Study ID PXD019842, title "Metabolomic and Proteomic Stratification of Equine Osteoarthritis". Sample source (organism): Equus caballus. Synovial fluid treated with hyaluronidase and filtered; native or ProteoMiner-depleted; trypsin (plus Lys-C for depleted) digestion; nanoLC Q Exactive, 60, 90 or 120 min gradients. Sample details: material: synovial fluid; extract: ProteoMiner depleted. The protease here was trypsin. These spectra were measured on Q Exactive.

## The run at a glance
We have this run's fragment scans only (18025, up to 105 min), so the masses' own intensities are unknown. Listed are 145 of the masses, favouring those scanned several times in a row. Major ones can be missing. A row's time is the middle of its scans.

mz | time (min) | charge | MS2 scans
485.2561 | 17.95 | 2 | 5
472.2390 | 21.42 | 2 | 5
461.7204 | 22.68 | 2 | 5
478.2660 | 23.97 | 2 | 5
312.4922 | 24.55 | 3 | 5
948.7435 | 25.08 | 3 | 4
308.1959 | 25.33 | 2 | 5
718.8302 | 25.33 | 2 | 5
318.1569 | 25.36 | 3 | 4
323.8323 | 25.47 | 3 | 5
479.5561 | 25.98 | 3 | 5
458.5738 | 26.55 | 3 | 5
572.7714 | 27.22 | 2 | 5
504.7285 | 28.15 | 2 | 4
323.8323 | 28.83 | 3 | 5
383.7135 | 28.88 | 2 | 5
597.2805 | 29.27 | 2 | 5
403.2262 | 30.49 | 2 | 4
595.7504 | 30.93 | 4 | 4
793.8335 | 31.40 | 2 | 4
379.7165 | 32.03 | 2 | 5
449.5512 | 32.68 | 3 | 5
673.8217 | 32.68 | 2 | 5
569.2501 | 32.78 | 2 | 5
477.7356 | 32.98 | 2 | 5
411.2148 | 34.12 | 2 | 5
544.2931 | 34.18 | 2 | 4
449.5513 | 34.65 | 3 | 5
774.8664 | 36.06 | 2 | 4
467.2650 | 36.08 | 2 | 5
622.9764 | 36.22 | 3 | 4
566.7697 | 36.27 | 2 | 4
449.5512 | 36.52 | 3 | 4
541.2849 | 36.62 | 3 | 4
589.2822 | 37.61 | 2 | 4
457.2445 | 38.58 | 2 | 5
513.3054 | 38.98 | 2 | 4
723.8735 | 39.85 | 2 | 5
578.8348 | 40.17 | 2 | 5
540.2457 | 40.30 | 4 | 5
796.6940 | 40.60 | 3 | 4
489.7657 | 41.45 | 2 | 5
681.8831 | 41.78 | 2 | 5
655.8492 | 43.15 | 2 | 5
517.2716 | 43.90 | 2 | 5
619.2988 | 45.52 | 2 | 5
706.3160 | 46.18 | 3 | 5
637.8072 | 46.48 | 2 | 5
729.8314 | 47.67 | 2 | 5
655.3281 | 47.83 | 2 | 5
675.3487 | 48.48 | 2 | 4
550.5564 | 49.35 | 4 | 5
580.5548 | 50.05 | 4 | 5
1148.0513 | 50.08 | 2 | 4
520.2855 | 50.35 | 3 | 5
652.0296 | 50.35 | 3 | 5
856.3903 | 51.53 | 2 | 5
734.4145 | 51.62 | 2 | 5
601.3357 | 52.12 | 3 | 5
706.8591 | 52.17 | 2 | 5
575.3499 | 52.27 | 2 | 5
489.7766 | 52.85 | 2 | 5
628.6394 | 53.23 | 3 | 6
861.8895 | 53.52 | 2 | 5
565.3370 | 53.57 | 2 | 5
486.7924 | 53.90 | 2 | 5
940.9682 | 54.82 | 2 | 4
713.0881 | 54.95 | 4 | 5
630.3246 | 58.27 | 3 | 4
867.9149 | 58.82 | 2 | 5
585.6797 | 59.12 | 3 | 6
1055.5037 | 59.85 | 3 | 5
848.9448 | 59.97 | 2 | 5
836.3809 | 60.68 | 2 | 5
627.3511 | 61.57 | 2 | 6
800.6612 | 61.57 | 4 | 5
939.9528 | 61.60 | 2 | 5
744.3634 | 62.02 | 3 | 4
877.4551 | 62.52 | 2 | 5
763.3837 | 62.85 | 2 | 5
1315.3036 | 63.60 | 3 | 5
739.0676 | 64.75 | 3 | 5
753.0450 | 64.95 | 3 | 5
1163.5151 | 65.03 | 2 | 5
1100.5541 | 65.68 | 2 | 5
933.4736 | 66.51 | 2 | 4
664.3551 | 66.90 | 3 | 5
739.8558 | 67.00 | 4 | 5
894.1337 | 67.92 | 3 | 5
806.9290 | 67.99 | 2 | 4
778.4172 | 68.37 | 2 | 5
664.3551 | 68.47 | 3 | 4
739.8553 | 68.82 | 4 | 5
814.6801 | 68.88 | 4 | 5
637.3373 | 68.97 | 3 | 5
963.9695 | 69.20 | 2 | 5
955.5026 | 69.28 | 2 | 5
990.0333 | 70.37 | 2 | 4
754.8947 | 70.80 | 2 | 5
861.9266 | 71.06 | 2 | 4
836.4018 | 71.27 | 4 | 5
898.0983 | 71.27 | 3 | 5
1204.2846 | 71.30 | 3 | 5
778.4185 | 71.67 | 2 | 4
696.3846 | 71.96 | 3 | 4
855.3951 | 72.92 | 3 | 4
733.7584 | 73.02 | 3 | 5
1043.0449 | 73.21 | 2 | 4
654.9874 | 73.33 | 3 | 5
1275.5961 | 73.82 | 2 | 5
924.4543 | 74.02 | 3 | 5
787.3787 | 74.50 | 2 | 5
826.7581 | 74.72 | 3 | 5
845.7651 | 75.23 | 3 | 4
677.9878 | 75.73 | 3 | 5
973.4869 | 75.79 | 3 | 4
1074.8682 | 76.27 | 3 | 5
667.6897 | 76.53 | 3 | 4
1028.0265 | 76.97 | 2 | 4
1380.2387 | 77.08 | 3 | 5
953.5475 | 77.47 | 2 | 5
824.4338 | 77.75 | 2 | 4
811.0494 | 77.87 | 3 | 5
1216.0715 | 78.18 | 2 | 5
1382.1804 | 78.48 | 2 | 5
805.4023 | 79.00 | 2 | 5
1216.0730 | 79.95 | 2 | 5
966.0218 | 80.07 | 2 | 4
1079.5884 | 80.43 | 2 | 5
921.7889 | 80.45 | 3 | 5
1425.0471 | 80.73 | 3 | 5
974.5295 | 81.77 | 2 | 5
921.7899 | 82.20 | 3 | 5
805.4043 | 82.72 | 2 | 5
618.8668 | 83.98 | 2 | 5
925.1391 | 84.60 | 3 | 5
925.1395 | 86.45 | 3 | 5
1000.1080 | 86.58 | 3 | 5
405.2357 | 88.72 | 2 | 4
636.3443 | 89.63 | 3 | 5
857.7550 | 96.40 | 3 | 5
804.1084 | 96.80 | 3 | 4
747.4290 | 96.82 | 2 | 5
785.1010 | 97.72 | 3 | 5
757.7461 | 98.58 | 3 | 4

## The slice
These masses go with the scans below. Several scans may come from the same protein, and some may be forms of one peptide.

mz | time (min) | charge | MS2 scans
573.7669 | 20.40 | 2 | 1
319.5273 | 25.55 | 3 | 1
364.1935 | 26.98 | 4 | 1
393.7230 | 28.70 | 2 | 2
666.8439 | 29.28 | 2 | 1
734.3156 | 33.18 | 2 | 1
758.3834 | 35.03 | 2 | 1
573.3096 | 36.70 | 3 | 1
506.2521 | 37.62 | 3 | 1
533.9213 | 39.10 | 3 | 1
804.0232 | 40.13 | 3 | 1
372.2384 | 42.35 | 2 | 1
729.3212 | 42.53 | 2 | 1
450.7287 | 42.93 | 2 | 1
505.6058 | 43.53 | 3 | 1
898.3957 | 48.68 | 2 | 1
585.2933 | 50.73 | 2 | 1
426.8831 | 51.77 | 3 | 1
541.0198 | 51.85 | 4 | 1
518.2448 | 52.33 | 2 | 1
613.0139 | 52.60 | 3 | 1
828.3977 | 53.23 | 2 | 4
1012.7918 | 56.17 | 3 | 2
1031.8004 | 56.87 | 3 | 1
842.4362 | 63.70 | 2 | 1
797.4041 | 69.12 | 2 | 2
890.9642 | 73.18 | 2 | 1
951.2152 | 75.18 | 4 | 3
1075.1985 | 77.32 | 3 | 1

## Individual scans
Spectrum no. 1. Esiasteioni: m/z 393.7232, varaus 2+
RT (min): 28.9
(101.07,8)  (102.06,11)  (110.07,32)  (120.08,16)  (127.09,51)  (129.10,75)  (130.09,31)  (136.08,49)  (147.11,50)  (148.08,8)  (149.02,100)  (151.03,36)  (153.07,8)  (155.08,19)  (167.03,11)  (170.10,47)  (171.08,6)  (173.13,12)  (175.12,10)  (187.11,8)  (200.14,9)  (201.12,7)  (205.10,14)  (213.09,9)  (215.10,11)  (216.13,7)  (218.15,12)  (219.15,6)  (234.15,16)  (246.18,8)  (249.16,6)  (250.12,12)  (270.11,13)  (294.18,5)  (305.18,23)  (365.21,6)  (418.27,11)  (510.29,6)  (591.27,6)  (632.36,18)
Matches:
#1 GPDVLSAK | 0.99
Protein: Inter-alpha-trypsin inhibitor heavy chain 4 (ITIH4, A0A3Q2H3F6)
Interpreted peaks: 127.09 a_2, 129.10 y_1-18, 130.09 y_1-17, 147.11 y_1, 155.08 b_2, 200.14 y_2-18, 201.12 y_2-17, 218.15 y_2, 270.11 b_3, 305.18 y_3, 365.21 y_7^2, 418.27 y_4, 632.36 y_6

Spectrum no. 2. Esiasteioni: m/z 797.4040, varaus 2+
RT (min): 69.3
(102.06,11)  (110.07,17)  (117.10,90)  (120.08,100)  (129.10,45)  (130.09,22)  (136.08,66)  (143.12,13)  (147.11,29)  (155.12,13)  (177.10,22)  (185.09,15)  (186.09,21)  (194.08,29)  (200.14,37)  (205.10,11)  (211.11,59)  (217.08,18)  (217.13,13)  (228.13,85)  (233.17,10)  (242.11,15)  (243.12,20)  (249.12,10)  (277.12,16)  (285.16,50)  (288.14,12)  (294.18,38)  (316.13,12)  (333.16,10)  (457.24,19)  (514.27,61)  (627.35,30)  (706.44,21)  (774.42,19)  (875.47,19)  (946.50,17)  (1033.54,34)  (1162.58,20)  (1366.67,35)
Matches:
#1 VQGFESATFLGYFK | 0.99
Protein: Gelsolin (GSN, Q28372)
Interpreted peaks: 102.06 immonium E, 120.08 immonium F, 129.10 y_1-18, 130.09 y_1-17, 136.08 immonium Y, 147.11 y_1, 177.10 GF-28 internal, 186.09 QG internal, 200.14 a_2, 205.10 GF internal, 211.11 b_2-17, 217.08 ES internal, 228.13 b_2, 249.12 TF internal, 277.12 FE internal, 285.16 b_3, 294.18 y_2, 333.16 QGF internal, 457.24 y_3, 514.27 y_4, 627.35 y_5, 774.42 y_6, 875.47 y_7, 946.50 y_8, 1033.54 y_9, 1162.58 y_10, 1366.67 y_12

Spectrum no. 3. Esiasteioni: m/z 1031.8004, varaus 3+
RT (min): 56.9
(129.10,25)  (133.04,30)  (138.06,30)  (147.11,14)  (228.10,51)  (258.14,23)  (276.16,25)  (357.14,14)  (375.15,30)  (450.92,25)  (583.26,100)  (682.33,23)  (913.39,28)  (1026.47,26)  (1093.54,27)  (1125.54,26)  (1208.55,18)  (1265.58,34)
Matches:
#1 (cam)-STELC(cam)AGHLVGGVDSC(cam)QGDSGGPLVC(cam)FEK | 0.40
Protein: Plasminogen (PLG, A0A9L0SQ87), if the peptide is right
Interpreted peaks: 129.10 y_1-18, 133.04 immonium C(cam), 147.11 y_1, 228.10 b_2-18, 258.14 y_2-18, 276.16 y_2, 357.14 b_3-18, 375.15 b_3, 583.26 y_4, 682.33 y_5, 913.39 b_8, 1026.47 b_9, 1093.54 y_10, 1125.54 b_10, 1208.55 y_11, 1265.58 y_12

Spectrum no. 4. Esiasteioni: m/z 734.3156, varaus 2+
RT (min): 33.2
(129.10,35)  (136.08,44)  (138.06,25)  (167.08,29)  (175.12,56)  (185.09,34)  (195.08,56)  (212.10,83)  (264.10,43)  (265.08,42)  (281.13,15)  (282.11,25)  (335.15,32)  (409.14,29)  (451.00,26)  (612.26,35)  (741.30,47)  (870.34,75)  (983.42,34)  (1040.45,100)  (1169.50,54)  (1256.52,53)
Matches:
#1 NPSEGLEENYC(cam)R | 0.99
Protein: Plasminogen (PLG, A0A9L0SQ87)
Interpreted peaks: 136.08 immonium Y, 167.08 PS-18 internal, 175.12 y_1, 185.09 PS internal, 195.08 b_2-17, 212.10 b_2, 281.13 b_3-18, 282.11 b_3-17, 335.15 y_2, 612.26 y_4, 741.30 y_5, 870.34 y_6, 983.42 y_7, 1040.45 y_8, 1169.50 y_9, 1256.52 y_10

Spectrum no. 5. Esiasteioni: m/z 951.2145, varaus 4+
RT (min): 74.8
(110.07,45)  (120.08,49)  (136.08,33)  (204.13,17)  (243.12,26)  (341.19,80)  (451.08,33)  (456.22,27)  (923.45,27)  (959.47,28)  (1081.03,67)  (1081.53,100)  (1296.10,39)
Matches:
#1 VSNGAGPMVVSLVADEN(deam)PFAQGALRSEDC(cam)FILDHGK | 0.35
#2 VSN(deam)GAGPMVVSLVADENPFAQGALRSEDC(cam)FILDHGK | 0.10
#3 VSNGAGPMVVSLVADENPFAQ(deam)GALRSEDC(cam)FILDHGK | 0.05
Protein: Gelsolin (GSN, Q28372), if the peptide is right
Interpreted peaks, taking the likeliest candidate: 110.07 immonium H, 120.08 immonium F, 204.13 y_2, 341.19 y_3, 456.22 y_4, 923.45 y_16^2, 1081.03 y_19^2, 1081.53 y_19^2 13C, 1296.10 y_23^2

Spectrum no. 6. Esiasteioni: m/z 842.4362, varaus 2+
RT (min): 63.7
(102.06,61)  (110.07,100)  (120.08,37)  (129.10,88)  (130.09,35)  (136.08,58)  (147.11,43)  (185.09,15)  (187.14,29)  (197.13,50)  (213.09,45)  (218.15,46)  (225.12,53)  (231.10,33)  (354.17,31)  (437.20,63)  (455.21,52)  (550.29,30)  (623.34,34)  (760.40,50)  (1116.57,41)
Matches:
#1 (pyro)-QLETIDQLHLEYAK | 0.99
Protein: F-actin cross-linking protein (ACTN4, A0A3Q2I5S8)
Interpreted peaks: 102.06 immonium E, 110.07 immonium H, 129.10 y_1-18, 130.09 y_1-17, 136.08 immonium Y, 147.11 y_1, 197.13 a_2, 213.09 ET-18 internal, 218.15 y_2, 225.12 b_2, 231.10 ET internal, 354.17 b_3, 437.20 b_4-18, 455.21 b_4, 550.29 b_5-18, 623.34 y_5, 760.40 y_6, 1116.57 y_9

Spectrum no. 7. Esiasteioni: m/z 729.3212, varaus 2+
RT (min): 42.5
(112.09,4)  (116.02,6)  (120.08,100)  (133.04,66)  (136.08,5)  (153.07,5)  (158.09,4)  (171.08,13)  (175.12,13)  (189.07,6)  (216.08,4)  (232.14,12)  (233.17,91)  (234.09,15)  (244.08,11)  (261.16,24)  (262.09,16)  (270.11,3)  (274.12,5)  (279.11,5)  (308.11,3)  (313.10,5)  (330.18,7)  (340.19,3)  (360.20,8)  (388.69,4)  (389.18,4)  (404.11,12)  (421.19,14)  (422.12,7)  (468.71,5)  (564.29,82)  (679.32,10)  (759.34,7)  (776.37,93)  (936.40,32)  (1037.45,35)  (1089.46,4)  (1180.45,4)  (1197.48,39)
Matches:
#1 FIC(cam)TC(cam)PDGFQGR | 0.99
Protein: Factor VII-activating protease (HABP2, A0A5F5PJC3)
Interpreted peaks: 112.09 immonium R-17, 120.08 immonium F, 133.04 immonium C(cam), 158.09 y_1-17, 175.12 y_1, 232.14 y_2, 233.17 a_2, 234.09 C(cam)T-28 internal, 244.08 C(cam)T-18 internal, 261.16 b_2, 262.09 C(cam)T internal, 270.11 PDG internal, 274.12 IC(cam) internal, 360.20 y_3, 388.69 y_7^2, 404.11 C(cam)TC(cam)-18 internal, 421.19 b_3, 422.12 C(cam)TC(cam) internal, 468.71 y_8^2, 564.29 y_5, 679.32 y_6, 759.34 y_7-17, 776.37 y_7, 936.40 y_8, 1037.45 y_9, 1180.45 y_10-17, 1197.48 y_10

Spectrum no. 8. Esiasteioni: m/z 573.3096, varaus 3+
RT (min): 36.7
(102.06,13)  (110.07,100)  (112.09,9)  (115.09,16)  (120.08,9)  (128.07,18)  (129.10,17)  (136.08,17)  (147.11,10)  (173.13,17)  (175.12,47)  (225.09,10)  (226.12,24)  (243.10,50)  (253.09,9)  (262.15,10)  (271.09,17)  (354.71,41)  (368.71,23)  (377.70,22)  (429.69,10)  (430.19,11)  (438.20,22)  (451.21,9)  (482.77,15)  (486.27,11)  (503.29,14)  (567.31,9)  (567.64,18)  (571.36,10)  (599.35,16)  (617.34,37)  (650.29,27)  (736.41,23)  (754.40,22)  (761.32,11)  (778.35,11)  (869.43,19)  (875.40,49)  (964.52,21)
Matches:
#1 SLRELHLDHNQISR | 0.99
Protein: Fibromodulin (FMOD, A2Q126)
Interpreted peaks: 102.06 immonium E, 110.07 immonium H, 112.09 immonium R-17, 173.13 a_2, 175.12 y_1, 253.09 DH internal, 262.15 y_2, 368.71 b_6^2, 377.70 y_6^2, 482.77 b_8^2, 486.27 b_4, 503.29 y_4, 567.31 p-18^3, 567.64 p-17^3, 571.36 a_5, 599.35 b_5, 617.34 y_5, 736.41 b_6, 754.40 y_6, 869.43 y_7, 964.52 b_8

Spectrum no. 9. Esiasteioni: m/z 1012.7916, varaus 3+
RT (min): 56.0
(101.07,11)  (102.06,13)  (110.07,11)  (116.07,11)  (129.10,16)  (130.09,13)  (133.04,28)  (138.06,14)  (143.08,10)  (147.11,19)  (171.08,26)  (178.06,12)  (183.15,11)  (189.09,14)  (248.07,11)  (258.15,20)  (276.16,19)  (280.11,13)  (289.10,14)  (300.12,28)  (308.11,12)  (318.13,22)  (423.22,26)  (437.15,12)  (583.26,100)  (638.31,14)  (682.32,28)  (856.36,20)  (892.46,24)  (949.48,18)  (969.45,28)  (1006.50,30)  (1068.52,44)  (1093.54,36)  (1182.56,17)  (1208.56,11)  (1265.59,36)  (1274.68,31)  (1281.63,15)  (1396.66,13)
Matches:
#1 STELC(cam)AGHLVGGVDSC(cam)QGDSGGPLVC(cam)FEK | 0.99
Protein: Plasminogen (PLG, A0A9L0SQ87)
Interpreted peaks: 101.07 immonium Q, 102.06 immonium E, 110.07 immonium H, 129.10 y_1-18, 130.09 y_1-17, 133.04 immonium C(cam), 147.11 y_1, 171.08 b_2-18, 189.09 b_2, 248.07 SC(cam) internal, 258.15 y_2-18, 276.16 y_2, 280.11 C(cam)F-28 internal, 289.10 C(cam)Q internal, 300.12 b_3-18, 308.11 C(cam)F internal, 318.13 b_3, 423.22 y_3, 437.15 C(cam)FE internal, 583.26 y_4, 682.32 y_5, 856.36 b_8, 892.46 y_7, 949.48 y_8, 969.45 b_9, 1006.50 y_9, 1068.52 b_10, 1093.54 y_10, 1182.56 b_12, 1208.56 y_11, 1265.59 y_12, 1281.63 b_13, 1396.66 b_14

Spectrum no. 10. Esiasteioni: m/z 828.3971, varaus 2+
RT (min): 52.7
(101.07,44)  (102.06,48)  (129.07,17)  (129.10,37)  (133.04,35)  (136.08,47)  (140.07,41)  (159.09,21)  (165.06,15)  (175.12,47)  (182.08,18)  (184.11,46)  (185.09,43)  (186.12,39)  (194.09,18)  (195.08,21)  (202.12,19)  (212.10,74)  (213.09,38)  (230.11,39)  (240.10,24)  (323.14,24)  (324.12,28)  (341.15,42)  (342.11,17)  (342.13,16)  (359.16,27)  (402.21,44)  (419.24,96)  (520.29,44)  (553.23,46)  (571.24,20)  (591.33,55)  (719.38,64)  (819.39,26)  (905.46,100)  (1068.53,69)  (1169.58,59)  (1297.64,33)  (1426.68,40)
Matches:
#1 QTEQTYWQATPFR | 0.99
Protein: Thrombospondin-4 (THBS4, F7E0P3)
Interpreted peaks: 101.07 a_1, 102.06 immonium E, 136.08 immonium Y, 159.09 immonium W, 175.12 y_1, 202.12 a_2, 212.10 b_2-18, 213.09 b_2-17, 230.11 b_2, 341.15 b_3-18, 342.13 b_3-17, 359.16 b_3, 402.21 y_3-17, 419.24 y_3, 520.29 y_4, 571.24 b_5-17, 591.33 y_5, 719.38 y_6, 819.39 p-18^2, 905.46 y_7, 1068.53 y_8, 1169.58 y_9, 1297.64 y_10, 1426.68 y_11

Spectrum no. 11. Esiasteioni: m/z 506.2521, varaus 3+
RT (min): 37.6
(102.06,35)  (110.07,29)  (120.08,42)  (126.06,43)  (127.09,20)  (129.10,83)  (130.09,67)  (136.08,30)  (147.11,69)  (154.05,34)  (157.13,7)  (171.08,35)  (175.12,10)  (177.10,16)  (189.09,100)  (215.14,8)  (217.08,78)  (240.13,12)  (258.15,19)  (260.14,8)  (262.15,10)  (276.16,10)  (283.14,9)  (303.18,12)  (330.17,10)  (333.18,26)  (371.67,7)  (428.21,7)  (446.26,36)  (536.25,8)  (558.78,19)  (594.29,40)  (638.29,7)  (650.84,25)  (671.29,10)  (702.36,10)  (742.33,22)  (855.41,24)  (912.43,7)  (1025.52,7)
Matches:
#1 SEIAHRFN(deam)DLGEK | 0.90
Protein: Albumin (ALB, P35747)
Interpreted peaks: 102.06 immonium E, 110.07 immonium H, 120.08 immonium F, 129.10 y_1-18, 130.09 y_1-17, 147.11 y_1, 189.09 a_2, 217.08 b_2, 258.15 y_2-18, 276.16 y_2, 330.17 b_3, 333.18 y_3, 446.26 y_4, 536.25 b_9^2, 558.78 y_9^2, 594.29 y_10^2, 650.84 y_11^2

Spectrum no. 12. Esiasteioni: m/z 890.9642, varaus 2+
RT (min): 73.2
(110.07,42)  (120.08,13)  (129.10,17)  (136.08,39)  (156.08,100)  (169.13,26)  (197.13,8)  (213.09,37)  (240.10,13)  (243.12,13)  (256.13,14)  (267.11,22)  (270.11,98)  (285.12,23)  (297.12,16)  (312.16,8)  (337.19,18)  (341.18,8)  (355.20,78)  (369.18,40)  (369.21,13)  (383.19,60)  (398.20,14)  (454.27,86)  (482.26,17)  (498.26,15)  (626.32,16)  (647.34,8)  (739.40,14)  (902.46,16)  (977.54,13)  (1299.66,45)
Matches:
#1 VPDGLPSALEQLYLEH | 0.90
Protein: Fibromodulin (FMOD, A2Q126)
Interpreted peaks: 110.07 immonium H, 136.08 immonium Y, 156.08 y_1, 169.13 a_2, 197.13 b_2, 213.09 PD internal, 256.13 PSA internal, 267.11 y_2-18, 270.11 PDG internal, 285.12 y_2, 312.16 b_3, 341.18 a_4, 355.20 GLPS internal, 369.18 b_4, 369.21 LPSA internal, 383.19 PDGL internal, 398.20 y_3, 454.27 a_5, 482.26 b_5, 498.26 PSALE internal, 626.32 PSALEQ internal, 1299.66 y_11

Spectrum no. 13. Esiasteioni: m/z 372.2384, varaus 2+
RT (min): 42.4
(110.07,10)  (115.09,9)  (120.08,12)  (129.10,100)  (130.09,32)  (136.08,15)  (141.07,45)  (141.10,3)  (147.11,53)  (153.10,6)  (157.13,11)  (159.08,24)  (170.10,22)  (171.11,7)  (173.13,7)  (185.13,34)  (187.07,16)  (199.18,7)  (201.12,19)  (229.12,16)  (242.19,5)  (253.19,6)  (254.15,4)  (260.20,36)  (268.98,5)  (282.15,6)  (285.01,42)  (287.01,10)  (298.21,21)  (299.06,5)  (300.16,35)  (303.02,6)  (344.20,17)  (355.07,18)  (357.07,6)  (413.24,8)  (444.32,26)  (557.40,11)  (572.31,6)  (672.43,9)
Matches:
#1 ADIALLK | 0.75
#2 ADIALIK | 0.10
Protein: Plasminogen (PLG, A0A9L0SQ87)
Interpreted peaks, taking the likeliest candidate: 129.10 y_1-18, 130.09 y_1-17, 147.11 y_1, 159.08 a_2, 187.07 b_2, 242.19 y_2-18, 260.20 y_2, 282.15 b_3-18, 298.21 IAL internal, 300.16 b_3, 413.24 DIAL internal, 444.32 y_4, 557.40 y_5, 672.43 y_6

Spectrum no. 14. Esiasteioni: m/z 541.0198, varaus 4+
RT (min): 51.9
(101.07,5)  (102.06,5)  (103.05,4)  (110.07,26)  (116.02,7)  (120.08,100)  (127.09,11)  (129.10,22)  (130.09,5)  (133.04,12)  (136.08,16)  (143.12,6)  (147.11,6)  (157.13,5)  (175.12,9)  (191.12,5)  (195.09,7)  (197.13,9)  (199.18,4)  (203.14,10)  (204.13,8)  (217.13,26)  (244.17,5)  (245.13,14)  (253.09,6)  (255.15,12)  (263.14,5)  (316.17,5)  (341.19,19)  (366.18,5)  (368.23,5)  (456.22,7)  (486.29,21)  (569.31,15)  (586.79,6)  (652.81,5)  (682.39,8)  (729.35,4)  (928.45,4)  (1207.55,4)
Matches:
#1 PFAQGALRSEDC(cam)FILDHGK | 0.99
Protein: Gelsolin (GSN, Q28372)
Interpreted peaks: 101.07 immonium Q, 102.06 immonium E, 110.07 immonium H, 120.08 immonium F, 129.10 y_1-18, 130.09 y_1-17, 133.04 immonium C(cam), 147.11 y_1, 195.09 HG internal, 204.13 y_2, 217.13 a_2, 245.13 b_2, 253.09 DH internal, 316.17 b_3, 341.19 y_3, 366.18 LDH internal, 456.22 y_4, 569.31 y_5, 586.79 b_11^2, 682.39 y_6

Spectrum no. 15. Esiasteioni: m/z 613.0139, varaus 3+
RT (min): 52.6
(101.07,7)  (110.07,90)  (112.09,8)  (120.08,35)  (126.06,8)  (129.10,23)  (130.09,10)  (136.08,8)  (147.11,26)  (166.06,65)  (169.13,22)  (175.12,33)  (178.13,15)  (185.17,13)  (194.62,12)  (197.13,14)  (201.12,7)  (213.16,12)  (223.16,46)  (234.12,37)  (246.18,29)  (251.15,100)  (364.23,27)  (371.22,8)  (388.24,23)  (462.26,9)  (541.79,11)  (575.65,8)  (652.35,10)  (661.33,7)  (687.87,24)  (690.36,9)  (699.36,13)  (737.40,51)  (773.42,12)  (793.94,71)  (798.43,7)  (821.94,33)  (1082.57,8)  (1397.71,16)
Matches:
#1 IHLVAFNNLQLADGRR | 0.90
Protein: Thrombospondin-4 (THBS4, F7E0P3)
Interpreted peaks: 101.07 immonium Q, 110.07 immonium H, 112.09 immonium R-17, 120.08 immonium F, 175.12 y_1, 185.17 LV-28 internal, 194.62 y_3^2, 213.16 LV internal, 223.16 a_2, 251.15 b_2, 364.23 b_3, 371.22 y_3-17, 388.24 y_3, 652.35 y_11^2, 687.87 y_12^2, 737.40 y_13^2, 793.94 y_14^2, 798.43 y_7-17

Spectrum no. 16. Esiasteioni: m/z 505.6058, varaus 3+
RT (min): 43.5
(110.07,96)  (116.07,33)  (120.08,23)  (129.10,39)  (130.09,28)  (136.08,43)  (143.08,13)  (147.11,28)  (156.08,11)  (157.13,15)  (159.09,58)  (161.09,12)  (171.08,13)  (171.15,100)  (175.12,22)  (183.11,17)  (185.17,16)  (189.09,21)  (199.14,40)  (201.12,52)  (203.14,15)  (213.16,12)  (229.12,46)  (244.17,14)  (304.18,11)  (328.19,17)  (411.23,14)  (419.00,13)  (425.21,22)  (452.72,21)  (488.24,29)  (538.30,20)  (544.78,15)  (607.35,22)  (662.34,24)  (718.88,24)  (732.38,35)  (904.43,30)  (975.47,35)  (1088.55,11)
Matches:
#1 VVEVLAGDGHLYSR | 0.99
Protein: Fatty acid synthase (FASN, F7DDN1)
Interpreted peaks: 110.07 immonium H, 136.08 immonium Y, 171.15 a_2, 175.12 y_1, 185.17 VL-28 internal, 199.14 b_2, 201.12 VE-28 internal, 213.16 VL internal, 229.12 VE internal, 328.19 b_3, 425.21 y_3, 452.72 y_8^2, 488.24 y_9^2, 538.30 y_4, 544.78 y_10^2, 732.38 y_6, 904.43 y_8, 975.47 y_9, 1088.55 y_10

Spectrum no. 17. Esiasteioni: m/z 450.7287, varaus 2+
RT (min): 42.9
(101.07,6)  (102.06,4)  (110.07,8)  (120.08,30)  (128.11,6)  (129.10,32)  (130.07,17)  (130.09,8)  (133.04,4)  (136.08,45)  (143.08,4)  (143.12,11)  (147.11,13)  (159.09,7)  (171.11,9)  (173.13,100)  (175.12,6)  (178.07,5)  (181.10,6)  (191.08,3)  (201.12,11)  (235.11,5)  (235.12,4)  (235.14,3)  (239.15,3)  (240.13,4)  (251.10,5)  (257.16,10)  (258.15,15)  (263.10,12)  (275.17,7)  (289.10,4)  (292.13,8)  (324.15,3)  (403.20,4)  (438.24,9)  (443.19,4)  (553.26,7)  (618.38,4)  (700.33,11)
Matches:
#1 SLFDYQK | 0.99
Protein: Fibrinogen alpha chain (FGA, A0A3Q2HTG2)
Interpreted peaks: 101.07 immonium Q, 120.08 immonium F, 129.10 y_1-18, 130.09 y_1-17, 136.08 immonium Y, 147.11 y_1, 173.13 a_2, 201.12 b_2, 235.11 FD-28 internal, 257.16 y_2-18, 258.15 y_2-17, 263.10 FD internal, 275.17 y_2, 292.13 YQ internal, 438.24 y_3, 553.26 y_4, 700.33 y_5

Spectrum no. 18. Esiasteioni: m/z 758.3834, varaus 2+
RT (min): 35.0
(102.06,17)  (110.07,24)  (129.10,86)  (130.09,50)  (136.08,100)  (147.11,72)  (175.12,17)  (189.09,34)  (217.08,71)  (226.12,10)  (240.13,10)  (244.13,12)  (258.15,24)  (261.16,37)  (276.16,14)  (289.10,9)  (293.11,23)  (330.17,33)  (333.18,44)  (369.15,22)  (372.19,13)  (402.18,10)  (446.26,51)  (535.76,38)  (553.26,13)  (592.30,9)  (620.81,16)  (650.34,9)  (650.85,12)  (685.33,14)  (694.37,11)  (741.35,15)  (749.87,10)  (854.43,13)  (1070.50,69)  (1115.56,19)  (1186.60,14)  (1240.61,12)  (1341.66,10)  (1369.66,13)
Against scan 11, the neutral mass is about 0.98 Da lighter. Shared peaks include scan 11's b_2, b_3, y_1, y_2, y_3 and y_4. Moved by the same mass, divided by the ion's charge: scan 11's b_9^2 to 535.76, y_11^2 to 650.34.
Matches:
#1 SEIAHRFNDLGEK | 0.99
Protein: Albumin (ALB, P35747)
Interpreted peaks: 102.06 immonium E, 110.07 immonium H, 129.10 y_1-18, 130.09 y_1-17, 147.11 y_1, 189.09 a_2, 217.08 b_2, 258.15 y_2-18, 276.16 y_2, 330.17 b_3, 333.18 y_3, 446.26 y_4, 535.76 b_9^2, 592.30 b_10^2, 620.81 b_11^2, 650.34 y_11^2, 650.85 y_11^2 13C, 685.33 b_12^2, 694.37 b_6, 749.87 p-17^2, 1070.50 b_9, 1115.56 y_9, 1186.60 y_10, 1240.61 b_11, 1341.66 a_12, 1369.66 b_12

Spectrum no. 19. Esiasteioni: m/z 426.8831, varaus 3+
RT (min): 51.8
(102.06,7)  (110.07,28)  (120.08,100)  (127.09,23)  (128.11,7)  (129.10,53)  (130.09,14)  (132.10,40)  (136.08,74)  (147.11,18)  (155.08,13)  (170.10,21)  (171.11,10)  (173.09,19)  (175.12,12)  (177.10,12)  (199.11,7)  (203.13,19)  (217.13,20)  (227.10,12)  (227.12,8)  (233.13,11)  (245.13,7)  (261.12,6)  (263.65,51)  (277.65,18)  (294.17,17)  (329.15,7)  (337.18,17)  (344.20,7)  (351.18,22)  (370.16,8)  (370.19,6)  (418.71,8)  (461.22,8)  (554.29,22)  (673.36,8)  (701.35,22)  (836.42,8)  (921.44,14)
Matches:
#1 RHPYFYGPEL | 0.98
Protein: Albumin (ALB, P35747)
Interpreted peaks: 102.06 immonium E, 110.07 immonium H, 120.08 immonium F, 127.09 GP-28 internal, 132.10 y_1, 136.08 immonium Y, 155.08 GP internal, 199.11 PE-28 internal, 227.10 PE internal, 233.13 PY-28 internal, 261.12 PY internal, 277.65 b_4^2, 294.17 b_2, 351.18 b_5^2, 461.22 b_7^2, 554.29 b_4, 673.36 a_5, 701.35 b_5, 921.44 b_7

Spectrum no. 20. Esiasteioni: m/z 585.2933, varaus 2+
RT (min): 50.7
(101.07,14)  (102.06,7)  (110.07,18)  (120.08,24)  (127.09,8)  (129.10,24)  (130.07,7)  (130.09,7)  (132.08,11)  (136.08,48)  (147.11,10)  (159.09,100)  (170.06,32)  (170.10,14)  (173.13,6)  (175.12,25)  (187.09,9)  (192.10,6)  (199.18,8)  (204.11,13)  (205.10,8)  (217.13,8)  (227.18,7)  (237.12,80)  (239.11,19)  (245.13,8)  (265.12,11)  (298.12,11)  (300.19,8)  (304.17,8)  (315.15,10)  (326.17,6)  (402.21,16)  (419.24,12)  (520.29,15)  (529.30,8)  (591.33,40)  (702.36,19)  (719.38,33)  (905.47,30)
Relative to scan 10, the neutral mass is about 486.21 Da lighter. The peaks in common include that scan's y_1, y_3, y_4, y_5, y_6 and y_7.
Matches:
#1 TYWQATPFR | 0.99
Protein: Thrombospondin-4 (THBS4, F7E0P3)
Interpreted peaks: 101.07 immonium Q, 120.08 immonium F, 136.08 immonium Y, 159.09 immonium W, 175.12 y_1, 217.13 PF-28 internal, 237.12 a_2, 245.13 PF internal, 265.12 b_2, 315.15 WQ internal, 402.21 y_3-17, 419.24 y_3, 520.29 y_4, 591.33 y_5, 702.36 y_6-17, 719.38 y_6, 905.47 y_7

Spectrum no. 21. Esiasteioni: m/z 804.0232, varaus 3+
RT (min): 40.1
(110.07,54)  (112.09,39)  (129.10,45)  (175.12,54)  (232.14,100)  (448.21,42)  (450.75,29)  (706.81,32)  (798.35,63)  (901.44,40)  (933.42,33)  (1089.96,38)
Matches:
#1 NC(cam)RNPELNPC(cam)SVNAQC(cam)IEGR plus a sodium ion in place of a proton (+21.982 Da), site not determined | 0.35
Protein: Thrombospondin-4 (THBS4, F7E0P3), if the peptide is right
Interpreted peaks: 112.09 immonium R-17, 175.12 y_1, 232.14 y_2, 706.81 y_12^2, 798.35 p-17^3, 933.42 y_16^2, 1089.96 b_18^2

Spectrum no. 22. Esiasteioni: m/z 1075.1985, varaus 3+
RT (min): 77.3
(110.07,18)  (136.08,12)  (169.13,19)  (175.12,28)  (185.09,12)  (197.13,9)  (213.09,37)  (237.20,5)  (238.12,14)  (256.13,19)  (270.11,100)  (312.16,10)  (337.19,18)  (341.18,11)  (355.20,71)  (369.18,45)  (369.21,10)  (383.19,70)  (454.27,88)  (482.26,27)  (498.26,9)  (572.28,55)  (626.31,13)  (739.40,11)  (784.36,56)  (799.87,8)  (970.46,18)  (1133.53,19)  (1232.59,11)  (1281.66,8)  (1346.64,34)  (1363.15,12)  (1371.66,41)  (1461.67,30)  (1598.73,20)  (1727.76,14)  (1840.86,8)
Compared with scan 12, the neutral mass is about 1442.66 Da heavier. Shared peaks include scan 12's b_2, b_3, b_4 and b_5. Moved by the same mass: scan 12's y_1 to 1598.73 (y_13 here), y_2 to 1727.76 (y_14 here), y_3 to 1840.86 (y_15 here).
Matches:
#1 VPDGLPSALEQLYLEHN(deam)NVYSVPDSYFR | 0.95
Protein: Fibromodulin (FMOD, A2Q126)
Interpreted peaks: 110.07 immonium H, 136.08 immonium Y, 169.13 a_2, 175.12 y_1, 185.09 PS internal, 197.13 b_2, 213.09 PD internal, 238.12 PSA-18 internal, 256.13 PSA internal, 270.11 PDG internal, 312.16 b_3, 341.18 a_4, 355.20 GLPS internal, 369.18 b_4, 369.21 LPSA internal, 383.19 PDGL internal, 454.27 a_5, 482.26 b_5, 498.26 PSALE internal, 572.28 y_4, 626.31 PSALEQ internal, 784.36 y_6, 799.87 y_13^2, 970.46 y_8, 1133.53 y_9, 1232.59 y_10, 1346.64 y_11, 1363.15 y_23-17^2, 1371.66 y_23^2, 1461.67 y_12, 1598.73 y_13, 1727.76 y_14, 1840.86 y_15

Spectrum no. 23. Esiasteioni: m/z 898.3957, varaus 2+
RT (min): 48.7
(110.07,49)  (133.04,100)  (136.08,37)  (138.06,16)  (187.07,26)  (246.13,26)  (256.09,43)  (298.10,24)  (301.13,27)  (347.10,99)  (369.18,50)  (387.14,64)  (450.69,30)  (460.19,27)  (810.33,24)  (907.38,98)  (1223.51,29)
Matches:
#1 GEC(cam)LITQSPPYYHC(cam)A | 0.99
Protein: Hyaluronan binding protein 2 (HABP2, F6VZ73)
Interpreted peaks: 110.07 immonium H, 133.04 immonium C(cam), 136.08 immonium Y, 187.07 b_2, 298.10 HC(cam) internal, 301.13 YH internal, 347.10 b_3, 387.14 y_3, 460.19 b_4, 810.33 y_6, 907.38 y_7, 1223.51 y_10

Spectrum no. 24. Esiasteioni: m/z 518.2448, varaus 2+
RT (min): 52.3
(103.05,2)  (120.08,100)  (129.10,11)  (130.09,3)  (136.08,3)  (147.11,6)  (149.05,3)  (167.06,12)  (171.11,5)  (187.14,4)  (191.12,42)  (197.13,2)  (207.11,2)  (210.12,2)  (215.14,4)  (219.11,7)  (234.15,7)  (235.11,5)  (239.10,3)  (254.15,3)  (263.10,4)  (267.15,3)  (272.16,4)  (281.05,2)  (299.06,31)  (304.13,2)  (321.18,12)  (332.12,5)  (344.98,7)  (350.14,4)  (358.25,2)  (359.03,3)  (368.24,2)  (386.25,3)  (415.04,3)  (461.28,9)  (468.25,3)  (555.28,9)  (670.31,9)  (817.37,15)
Matches:
#1 AFFDSFSSK | 0.99
Protein: Fibrinogen alpha chain (FGA, A0A3Q2HTG2)
Interpreted peaks: 120.08 immonium F, 129.10 y_1-18, 130.09 y_1-17, 147.11 y_1, 191.12 a_2, 207.11 SF-28 internal, 219.11 b_2, 234.15 y_2, 235.11 SF internal, 263.10 FD internal, 321.18 y_3, 332.12 FDS-18 internal, 350.14 FDS internal, 468.25 y_4, 555.28 y_5, 670.31 y_6, 817.37 y_7

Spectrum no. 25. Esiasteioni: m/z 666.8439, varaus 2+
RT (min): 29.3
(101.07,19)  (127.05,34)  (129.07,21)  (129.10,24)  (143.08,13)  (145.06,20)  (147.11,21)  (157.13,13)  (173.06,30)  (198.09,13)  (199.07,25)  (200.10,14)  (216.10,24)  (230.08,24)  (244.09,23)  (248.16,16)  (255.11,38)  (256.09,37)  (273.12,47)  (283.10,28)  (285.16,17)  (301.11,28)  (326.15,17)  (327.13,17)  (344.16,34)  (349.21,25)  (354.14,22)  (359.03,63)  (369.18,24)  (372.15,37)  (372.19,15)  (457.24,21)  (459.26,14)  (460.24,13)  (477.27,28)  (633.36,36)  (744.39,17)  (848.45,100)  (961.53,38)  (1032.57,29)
Matches: unassigned

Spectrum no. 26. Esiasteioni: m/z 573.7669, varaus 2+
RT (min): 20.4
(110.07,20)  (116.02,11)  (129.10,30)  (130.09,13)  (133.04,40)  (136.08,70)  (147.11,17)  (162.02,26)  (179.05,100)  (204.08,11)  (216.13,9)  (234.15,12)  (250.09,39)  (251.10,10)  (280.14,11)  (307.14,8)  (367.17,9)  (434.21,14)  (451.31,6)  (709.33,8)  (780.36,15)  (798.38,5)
Matches:
#1 AAHSSTATAVAC(cam) | 0.90
Protein: Complement C8 alpha chain (C8A, A0A5F5PQS3)
Interpreted peaks: 110.07 immonium H, 133.04 immonium C(cam), 179.05 y_1, 250.09 y_2, 280.14 b_3, 367.17 b_4, 709.33 b_8-18, 780.36 y_8, 798.38 b_9

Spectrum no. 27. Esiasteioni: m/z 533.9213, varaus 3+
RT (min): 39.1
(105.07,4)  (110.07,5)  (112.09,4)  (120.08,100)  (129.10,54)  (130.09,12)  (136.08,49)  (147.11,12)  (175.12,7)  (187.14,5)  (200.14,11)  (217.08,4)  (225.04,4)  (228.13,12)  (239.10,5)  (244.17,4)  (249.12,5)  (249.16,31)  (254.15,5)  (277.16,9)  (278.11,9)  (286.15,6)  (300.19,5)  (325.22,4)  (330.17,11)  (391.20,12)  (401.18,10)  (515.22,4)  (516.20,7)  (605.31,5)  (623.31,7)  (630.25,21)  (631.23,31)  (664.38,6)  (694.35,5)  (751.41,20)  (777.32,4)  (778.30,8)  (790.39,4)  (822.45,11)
Matches:
#1 REN(deam)DDFASFRVDK | 0.98
Protein: Histidine-rich glycoprotein (hrg, A0A915VF08)
Interpreted peaks: 112.09 immonium R-17, 120.08 immonium F, 129.10 y_1-18, 130.09 y_1-17, 147.11 y_1, 286.15 b_2, 401.18 b_3, 516.20 b_4, 631.23 b_5, 664.38 y_5, 751.41 y_6, 778.30 b_6, 822.45 y_7

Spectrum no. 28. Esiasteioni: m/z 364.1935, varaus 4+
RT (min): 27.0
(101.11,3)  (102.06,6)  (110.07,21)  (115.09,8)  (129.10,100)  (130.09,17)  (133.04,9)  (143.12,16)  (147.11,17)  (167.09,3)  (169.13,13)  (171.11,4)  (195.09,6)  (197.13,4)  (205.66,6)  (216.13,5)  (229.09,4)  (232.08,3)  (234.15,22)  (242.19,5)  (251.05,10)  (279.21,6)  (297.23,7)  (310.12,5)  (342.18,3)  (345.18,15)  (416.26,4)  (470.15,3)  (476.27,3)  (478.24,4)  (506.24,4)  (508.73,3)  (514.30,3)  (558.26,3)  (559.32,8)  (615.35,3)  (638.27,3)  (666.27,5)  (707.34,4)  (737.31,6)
Matches:
#1 LKPVDGHC(cam)ALESK | 0.99
Protein: Factor VII-activating protease (HABP2, A0A5F5PJC3)
Interpreted peaks: 101.11 immonium K, 102.06 immonium E, 110.07 immonium H, 129.10 y_1-18, 130.09 y_1-17, 133.04 immonium C(cam), 147.11 y_1, 216.13 y_2-18, 234.15 y_2, 242.19 b_2, 310.12 DGH internal, 345.18 y_3-18, 470.15 DGHC(cam) internal, 476.27 y_4, 506.24 PVDGH internal, 508.73 y_9^2, 558.26 y_10^2, 666.27 PVDGHC(cam) internal, 707.34 y_6

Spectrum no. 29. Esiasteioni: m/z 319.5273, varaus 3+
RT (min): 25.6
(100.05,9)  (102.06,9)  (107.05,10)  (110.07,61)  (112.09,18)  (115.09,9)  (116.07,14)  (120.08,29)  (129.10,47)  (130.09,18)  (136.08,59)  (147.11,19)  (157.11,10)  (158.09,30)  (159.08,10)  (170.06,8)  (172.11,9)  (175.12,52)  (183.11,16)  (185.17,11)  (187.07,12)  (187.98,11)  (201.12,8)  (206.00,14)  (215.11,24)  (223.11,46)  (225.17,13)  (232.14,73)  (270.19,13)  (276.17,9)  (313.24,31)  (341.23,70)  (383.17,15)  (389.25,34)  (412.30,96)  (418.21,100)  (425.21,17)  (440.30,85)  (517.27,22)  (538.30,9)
Matches:
#1 RIAVVGEGR | 0.99
Protein: WD repeat-containing protein 1 (WDR1, F6Z8W0)
Interpreted peaks: 102.06 immonium E, 112.09 immonium R-17, 157.11 y_1-18, 158.09 y_1-17, 159.08 GE-28 internal, 175.12 y_1, 187.07 GE internal, 215.11 y_2-17, 232.14 y_2, 270.19 b_2, 313.24 a_3, 341.23 b_3, 412.30 a_4, 418.21 y_4, 440.30 b_4, 517.27 y_5

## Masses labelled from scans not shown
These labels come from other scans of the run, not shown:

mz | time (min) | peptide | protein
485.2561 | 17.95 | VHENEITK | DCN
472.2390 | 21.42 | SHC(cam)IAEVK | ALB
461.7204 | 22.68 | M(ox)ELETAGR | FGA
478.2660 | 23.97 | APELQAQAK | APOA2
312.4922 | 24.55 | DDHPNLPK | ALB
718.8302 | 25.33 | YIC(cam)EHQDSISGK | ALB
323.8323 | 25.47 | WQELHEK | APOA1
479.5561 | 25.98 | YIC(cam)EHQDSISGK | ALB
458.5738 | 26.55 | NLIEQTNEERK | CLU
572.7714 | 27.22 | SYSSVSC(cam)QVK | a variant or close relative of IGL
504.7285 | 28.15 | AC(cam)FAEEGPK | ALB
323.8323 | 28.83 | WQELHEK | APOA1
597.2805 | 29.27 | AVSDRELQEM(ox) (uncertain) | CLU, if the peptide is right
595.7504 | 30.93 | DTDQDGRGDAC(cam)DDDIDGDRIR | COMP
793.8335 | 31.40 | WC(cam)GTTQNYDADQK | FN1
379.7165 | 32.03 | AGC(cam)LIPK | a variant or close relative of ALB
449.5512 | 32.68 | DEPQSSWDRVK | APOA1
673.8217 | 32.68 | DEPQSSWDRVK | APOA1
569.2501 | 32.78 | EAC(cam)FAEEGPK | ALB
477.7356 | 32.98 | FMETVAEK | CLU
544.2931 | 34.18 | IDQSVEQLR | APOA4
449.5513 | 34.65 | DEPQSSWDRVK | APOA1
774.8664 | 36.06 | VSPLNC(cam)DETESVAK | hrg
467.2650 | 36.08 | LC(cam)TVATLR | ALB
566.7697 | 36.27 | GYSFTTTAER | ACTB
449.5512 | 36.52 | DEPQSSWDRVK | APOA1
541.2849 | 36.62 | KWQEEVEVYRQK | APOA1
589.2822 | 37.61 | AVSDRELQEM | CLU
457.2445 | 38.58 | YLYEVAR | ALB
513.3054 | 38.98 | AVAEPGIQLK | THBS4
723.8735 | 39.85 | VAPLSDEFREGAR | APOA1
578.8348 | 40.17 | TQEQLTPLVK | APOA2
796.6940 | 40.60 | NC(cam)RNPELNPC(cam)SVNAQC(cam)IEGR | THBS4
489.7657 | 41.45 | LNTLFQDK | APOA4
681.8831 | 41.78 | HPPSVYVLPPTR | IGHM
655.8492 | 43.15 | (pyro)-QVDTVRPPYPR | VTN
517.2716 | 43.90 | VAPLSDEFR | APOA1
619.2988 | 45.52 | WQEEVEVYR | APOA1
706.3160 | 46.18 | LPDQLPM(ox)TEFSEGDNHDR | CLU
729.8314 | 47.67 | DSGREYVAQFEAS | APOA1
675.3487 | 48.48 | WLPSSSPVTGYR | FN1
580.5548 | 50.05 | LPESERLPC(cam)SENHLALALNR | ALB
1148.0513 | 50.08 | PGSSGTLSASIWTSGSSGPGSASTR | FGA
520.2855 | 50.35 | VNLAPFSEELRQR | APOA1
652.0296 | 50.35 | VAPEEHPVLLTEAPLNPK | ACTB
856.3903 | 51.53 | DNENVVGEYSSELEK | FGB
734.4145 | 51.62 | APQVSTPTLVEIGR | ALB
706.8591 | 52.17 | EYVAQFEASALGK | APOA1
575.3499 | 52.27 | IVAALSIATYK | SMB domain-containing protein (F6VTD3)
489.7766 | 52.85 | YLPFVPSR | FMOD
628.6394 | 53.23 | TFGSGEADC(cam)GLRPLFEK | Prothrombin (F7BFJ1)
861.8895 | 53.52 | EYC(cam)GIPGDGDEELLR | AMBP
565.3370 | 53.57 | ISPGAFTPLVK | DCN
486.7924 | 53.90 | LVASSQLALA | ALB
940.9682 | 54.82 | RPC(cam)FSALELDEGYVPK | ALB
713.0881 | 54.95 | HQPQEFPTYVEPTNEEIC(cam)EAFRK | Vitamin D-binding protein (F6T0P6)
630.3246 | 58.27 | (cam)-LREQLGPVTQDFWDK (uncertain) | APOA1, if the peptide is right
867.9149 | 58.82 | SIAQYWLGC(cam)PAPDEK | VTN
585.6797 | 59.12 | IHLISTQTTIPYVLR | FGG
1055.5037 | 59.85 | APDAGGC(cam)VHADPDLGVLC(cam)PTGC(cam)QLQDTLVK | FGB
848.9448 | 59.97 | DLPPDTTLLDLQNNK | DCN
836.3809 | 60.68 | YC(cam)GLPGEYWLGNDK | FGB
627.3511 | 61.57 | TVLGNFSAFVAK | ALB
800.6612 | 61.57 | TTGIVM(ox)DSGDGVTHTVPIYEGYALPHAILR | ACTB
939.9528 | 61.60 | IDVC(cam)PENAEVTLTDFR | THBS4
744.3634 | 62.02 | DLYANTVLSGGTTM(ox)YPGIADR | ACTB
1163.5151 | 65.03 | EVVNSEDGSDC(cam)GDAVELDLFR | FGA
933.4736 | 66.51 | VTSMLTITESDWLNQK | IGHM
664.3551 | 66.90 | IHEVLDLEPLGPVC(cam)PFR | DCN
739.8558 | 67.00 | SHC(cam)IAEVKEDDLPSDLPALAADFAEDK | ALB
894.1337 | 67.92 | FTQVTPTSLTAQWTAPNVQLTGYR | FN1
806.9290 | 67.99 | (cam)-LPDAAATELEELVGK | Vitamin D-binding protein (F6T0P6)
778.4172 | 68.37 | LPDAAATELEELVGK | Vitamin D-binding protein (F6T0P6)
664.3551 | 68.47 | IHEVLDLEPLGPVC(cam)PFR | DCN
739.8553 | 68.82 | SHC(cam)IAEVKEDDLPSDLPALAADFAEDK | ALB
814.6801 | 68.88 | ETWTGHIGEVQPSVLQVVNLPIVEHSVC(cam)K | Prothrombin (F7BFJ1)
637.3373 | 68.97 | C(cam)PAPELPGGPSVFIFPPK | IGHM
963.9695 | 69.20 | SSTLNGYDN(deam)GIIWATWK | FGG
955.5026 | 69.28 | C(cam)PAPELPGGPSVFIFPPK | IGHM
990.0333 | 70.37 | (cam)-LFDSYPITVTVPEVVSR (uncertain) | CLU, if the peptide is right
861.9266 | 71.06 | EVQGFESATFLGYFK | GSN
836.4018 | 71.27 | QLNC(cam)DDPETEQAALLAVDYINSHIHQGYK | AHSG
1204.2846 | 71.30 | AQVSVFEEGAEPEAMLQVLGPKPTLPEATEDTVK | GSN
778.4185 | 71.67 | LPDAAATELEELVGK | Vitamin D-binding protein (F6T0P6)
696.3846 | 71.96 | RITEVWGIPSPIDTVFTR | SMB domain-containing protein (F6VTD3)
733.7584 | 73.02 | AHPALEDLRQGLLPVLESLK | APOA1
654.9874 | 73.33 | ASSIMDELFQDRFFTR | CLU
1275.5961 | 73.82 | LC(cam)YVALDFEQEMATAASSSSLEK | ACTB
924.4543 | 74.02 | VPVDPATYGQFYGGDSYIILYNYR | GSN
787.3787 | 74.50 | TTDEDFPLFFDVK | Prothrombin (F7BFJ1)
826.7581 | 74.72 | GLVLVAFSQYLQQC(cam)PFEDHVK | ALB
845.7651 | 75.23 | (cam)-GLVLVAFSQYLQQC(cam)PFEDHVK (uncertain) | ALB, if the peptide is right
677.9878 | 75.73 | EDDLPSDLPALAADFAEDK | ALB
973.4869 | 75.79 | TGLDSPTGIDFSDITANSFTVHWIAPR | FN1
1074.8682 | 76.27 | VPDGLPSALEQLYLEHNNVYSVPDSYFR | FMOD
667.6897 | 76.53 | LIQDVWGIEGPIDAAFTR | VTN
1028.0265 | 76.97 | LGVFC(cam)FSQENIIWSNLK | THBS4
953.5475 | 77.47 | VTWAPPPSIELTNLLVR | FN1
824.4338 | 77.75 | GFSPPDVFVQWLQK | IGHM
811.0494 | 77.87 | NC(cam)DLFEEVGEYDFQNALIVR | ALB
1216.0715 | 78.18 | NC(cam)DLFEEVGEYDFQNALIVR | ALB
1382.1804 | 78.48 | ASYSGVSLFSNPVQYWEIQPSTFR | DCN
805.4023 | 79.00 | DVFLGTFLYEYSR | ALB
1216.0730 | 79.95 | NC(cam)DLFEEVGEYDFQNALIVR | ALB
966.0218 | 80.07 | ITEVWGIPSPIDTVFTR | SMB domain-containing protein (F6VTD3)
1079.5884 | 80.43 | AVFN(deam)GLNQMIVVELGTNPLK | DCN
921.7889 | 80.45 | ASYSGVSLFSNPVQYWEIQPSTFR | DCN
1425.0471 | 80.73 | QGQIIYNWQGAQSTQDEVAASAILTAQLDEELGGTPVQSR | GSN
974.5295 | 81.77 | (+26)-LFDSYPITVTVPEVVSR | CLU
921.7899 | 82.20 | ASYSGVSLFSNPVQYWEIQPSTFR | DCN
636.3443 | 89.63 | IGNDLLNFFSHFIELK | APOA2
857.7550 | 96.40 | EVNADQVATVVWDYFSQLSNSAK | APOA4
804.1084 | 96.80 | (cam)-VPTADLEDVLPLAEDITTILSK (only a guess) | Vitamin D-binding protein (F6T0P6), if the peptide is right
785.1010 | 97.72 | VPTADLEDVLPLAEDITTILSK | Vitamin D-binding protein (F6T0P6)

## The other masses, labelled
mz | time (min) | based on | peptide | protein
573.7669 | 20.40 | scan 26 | AAHSSTATAVAC(cam) | C8A
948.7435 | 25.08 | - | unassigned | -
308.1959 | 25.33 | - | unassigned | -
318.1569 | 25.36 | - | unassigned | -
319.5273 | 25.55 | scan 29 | RIAVVGEGR | WDR1
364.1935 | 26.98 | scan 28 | LKPVDGHC(cam)ALESK | HABP2
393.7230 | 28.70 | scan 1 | GPDVLSAK | ITIH4
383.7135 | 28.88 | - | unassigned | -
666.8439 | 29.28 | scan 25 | unassigned | -
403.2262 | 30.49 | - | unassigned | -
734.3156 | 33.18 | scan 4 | NPSEGLEENYC(cam)R | PLG
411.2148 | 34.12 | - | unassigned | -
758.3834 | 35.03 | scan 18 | SEIAHRFNDLGEK | ALB
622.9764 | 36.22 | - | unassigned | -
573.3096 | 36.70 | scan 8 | SLRELHLDHNQISR | FMOD
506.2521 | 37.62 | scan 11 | SEIAHRFN(deam)DLGEK | ALB
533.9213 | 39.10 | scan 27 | REN(deam)DDFASFRVDK | hrg
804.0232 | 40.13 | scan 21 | NC(cam)RNPELNPC(cam)SVNAQC(cam)IEGR with a sodium ion in place of a proton (+21.982 Da); the site is not settled (only a guess) | THBS4, if the peptide is right
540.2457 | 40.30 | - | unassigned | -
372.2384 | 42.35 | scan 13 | ADIALLK (I or L uncertain) | PLG
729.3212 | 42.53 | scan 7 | FIC(cam)TC(cam)PDGFQGR | HABP2
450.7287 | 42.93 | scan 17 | SLFDYQK | FGA
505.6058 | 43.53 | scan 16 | VVEVLAGDGHLYSR | FASN
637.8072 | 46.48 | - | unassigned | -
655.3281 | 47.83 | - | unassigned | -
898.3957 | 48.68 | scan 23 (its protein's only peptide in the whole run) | GEC(cam)LITQSPPYYHC(cam)A | HABP2 (rests on one peptide)
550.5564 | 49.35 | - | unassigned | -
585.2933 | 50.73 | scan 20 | TYWQATPFR | THBS4
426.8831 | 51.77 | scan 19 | RHPYFYGPEL | ALB
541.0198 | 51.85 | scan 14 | PFAQGALRSEDC(cam)FILDHGK | GSN
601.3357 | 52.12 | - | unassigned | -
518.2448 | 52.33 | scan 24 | AFFDSFSSK | FGA
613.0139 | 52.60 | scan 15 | IHLVAFNNLQLADGRR | THBS4
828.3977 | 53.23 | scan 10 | QTEQTYWQATPFR | THBS4
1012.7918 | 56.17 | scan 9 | STELC(cam)AGHLVGGVDSC(cam)QGDSGGPLVC(cam)FEK | PLG
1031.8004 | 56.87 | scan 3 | (cam)-STELC(cam)AGHLVGGVDSC(cam)QGDSGGPLVC(cam)FEK (only a guess) | PLG, if the peptide is right
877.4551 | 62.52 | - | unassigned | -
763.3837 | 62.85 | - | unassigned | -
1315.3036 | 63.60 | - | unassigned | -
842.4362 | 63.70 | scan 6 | (pyro)-QLETIDQLHLEYAK | ACTN4
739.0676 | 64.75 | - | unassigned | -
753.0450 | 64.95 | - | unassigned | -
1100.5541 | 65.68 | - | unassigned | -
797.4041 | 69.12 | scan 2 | VQGFESATFLGYFK | GSN
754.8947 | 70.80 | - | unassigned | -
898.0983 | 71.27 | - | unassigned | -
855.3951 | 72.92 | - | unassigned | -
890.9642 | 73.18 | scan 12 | VPDGLPSALEQLYLEH | FMOD
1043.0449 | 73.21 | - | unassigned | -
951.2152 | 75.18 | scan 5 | VSNGAGPMVVSLVADEN(deam)PFAQGALRSEDC(cam)FILDHGK (only a guess) | GSN, if the peptide is right
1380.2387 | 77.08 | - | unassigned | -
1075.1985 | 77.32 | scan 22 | VPDGLPSALEQLYLEHN(deam)NVYSVPDSYFR | FMOD
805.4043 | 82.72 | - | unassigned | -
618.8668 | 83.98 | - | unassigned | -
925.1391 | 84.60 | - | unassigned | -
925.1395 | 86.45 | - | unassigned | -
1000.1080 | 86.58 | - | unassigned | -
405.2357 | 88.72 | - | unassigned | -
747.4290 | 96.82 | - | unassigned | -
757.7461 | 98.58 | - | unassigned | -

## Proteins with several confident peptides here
- Scans 2 and 14: 2 peptides of Gelsolin (GSN, Q28372). These scans cover residues 98-111 and 269-287 of its 731 residues. Scan 5 may belong here too.
- Scans 4, 9 and 13: 3 peptides of Plasminogen (PLG, A0A9L0SQ87). These scans cover residues 209-220, 732-738 and 809-837 of its 878 residues. Scan 3 may belong here too.
- Scans 7 and 28: 2 peptides of Factor VII-activating protease (HABP2, A0A5F5PJC3). These scans cover residues 133-144 and 376-388 of its 519 residues.
- Scans 8, 12 and 22: 3 peptides of Fibromodulin (FMOD, A2Q126). These scans cover residues 177-190 and 238-265 of its 376 residues.
- Scans 10, 15 and 20: 3 peptides of Thrombospondin-4 (THBS4, F7E0P3). These scans cover residues 109-124 and 815-827 of its 961 residues. Scan 21 may belong here too.
- Scans 11, 18 and 19: 2 peptides of Albumin (ALB, P35747). These scans cover residues 29-41 and 168-177 of its 607 residues.
- Scans 17 and 24: 2 peptides of Fibrinogen alpha chain (FGA, A0A3Q2HTG2). These scans cover residues 88-94 and 627-635 of its 733 residues.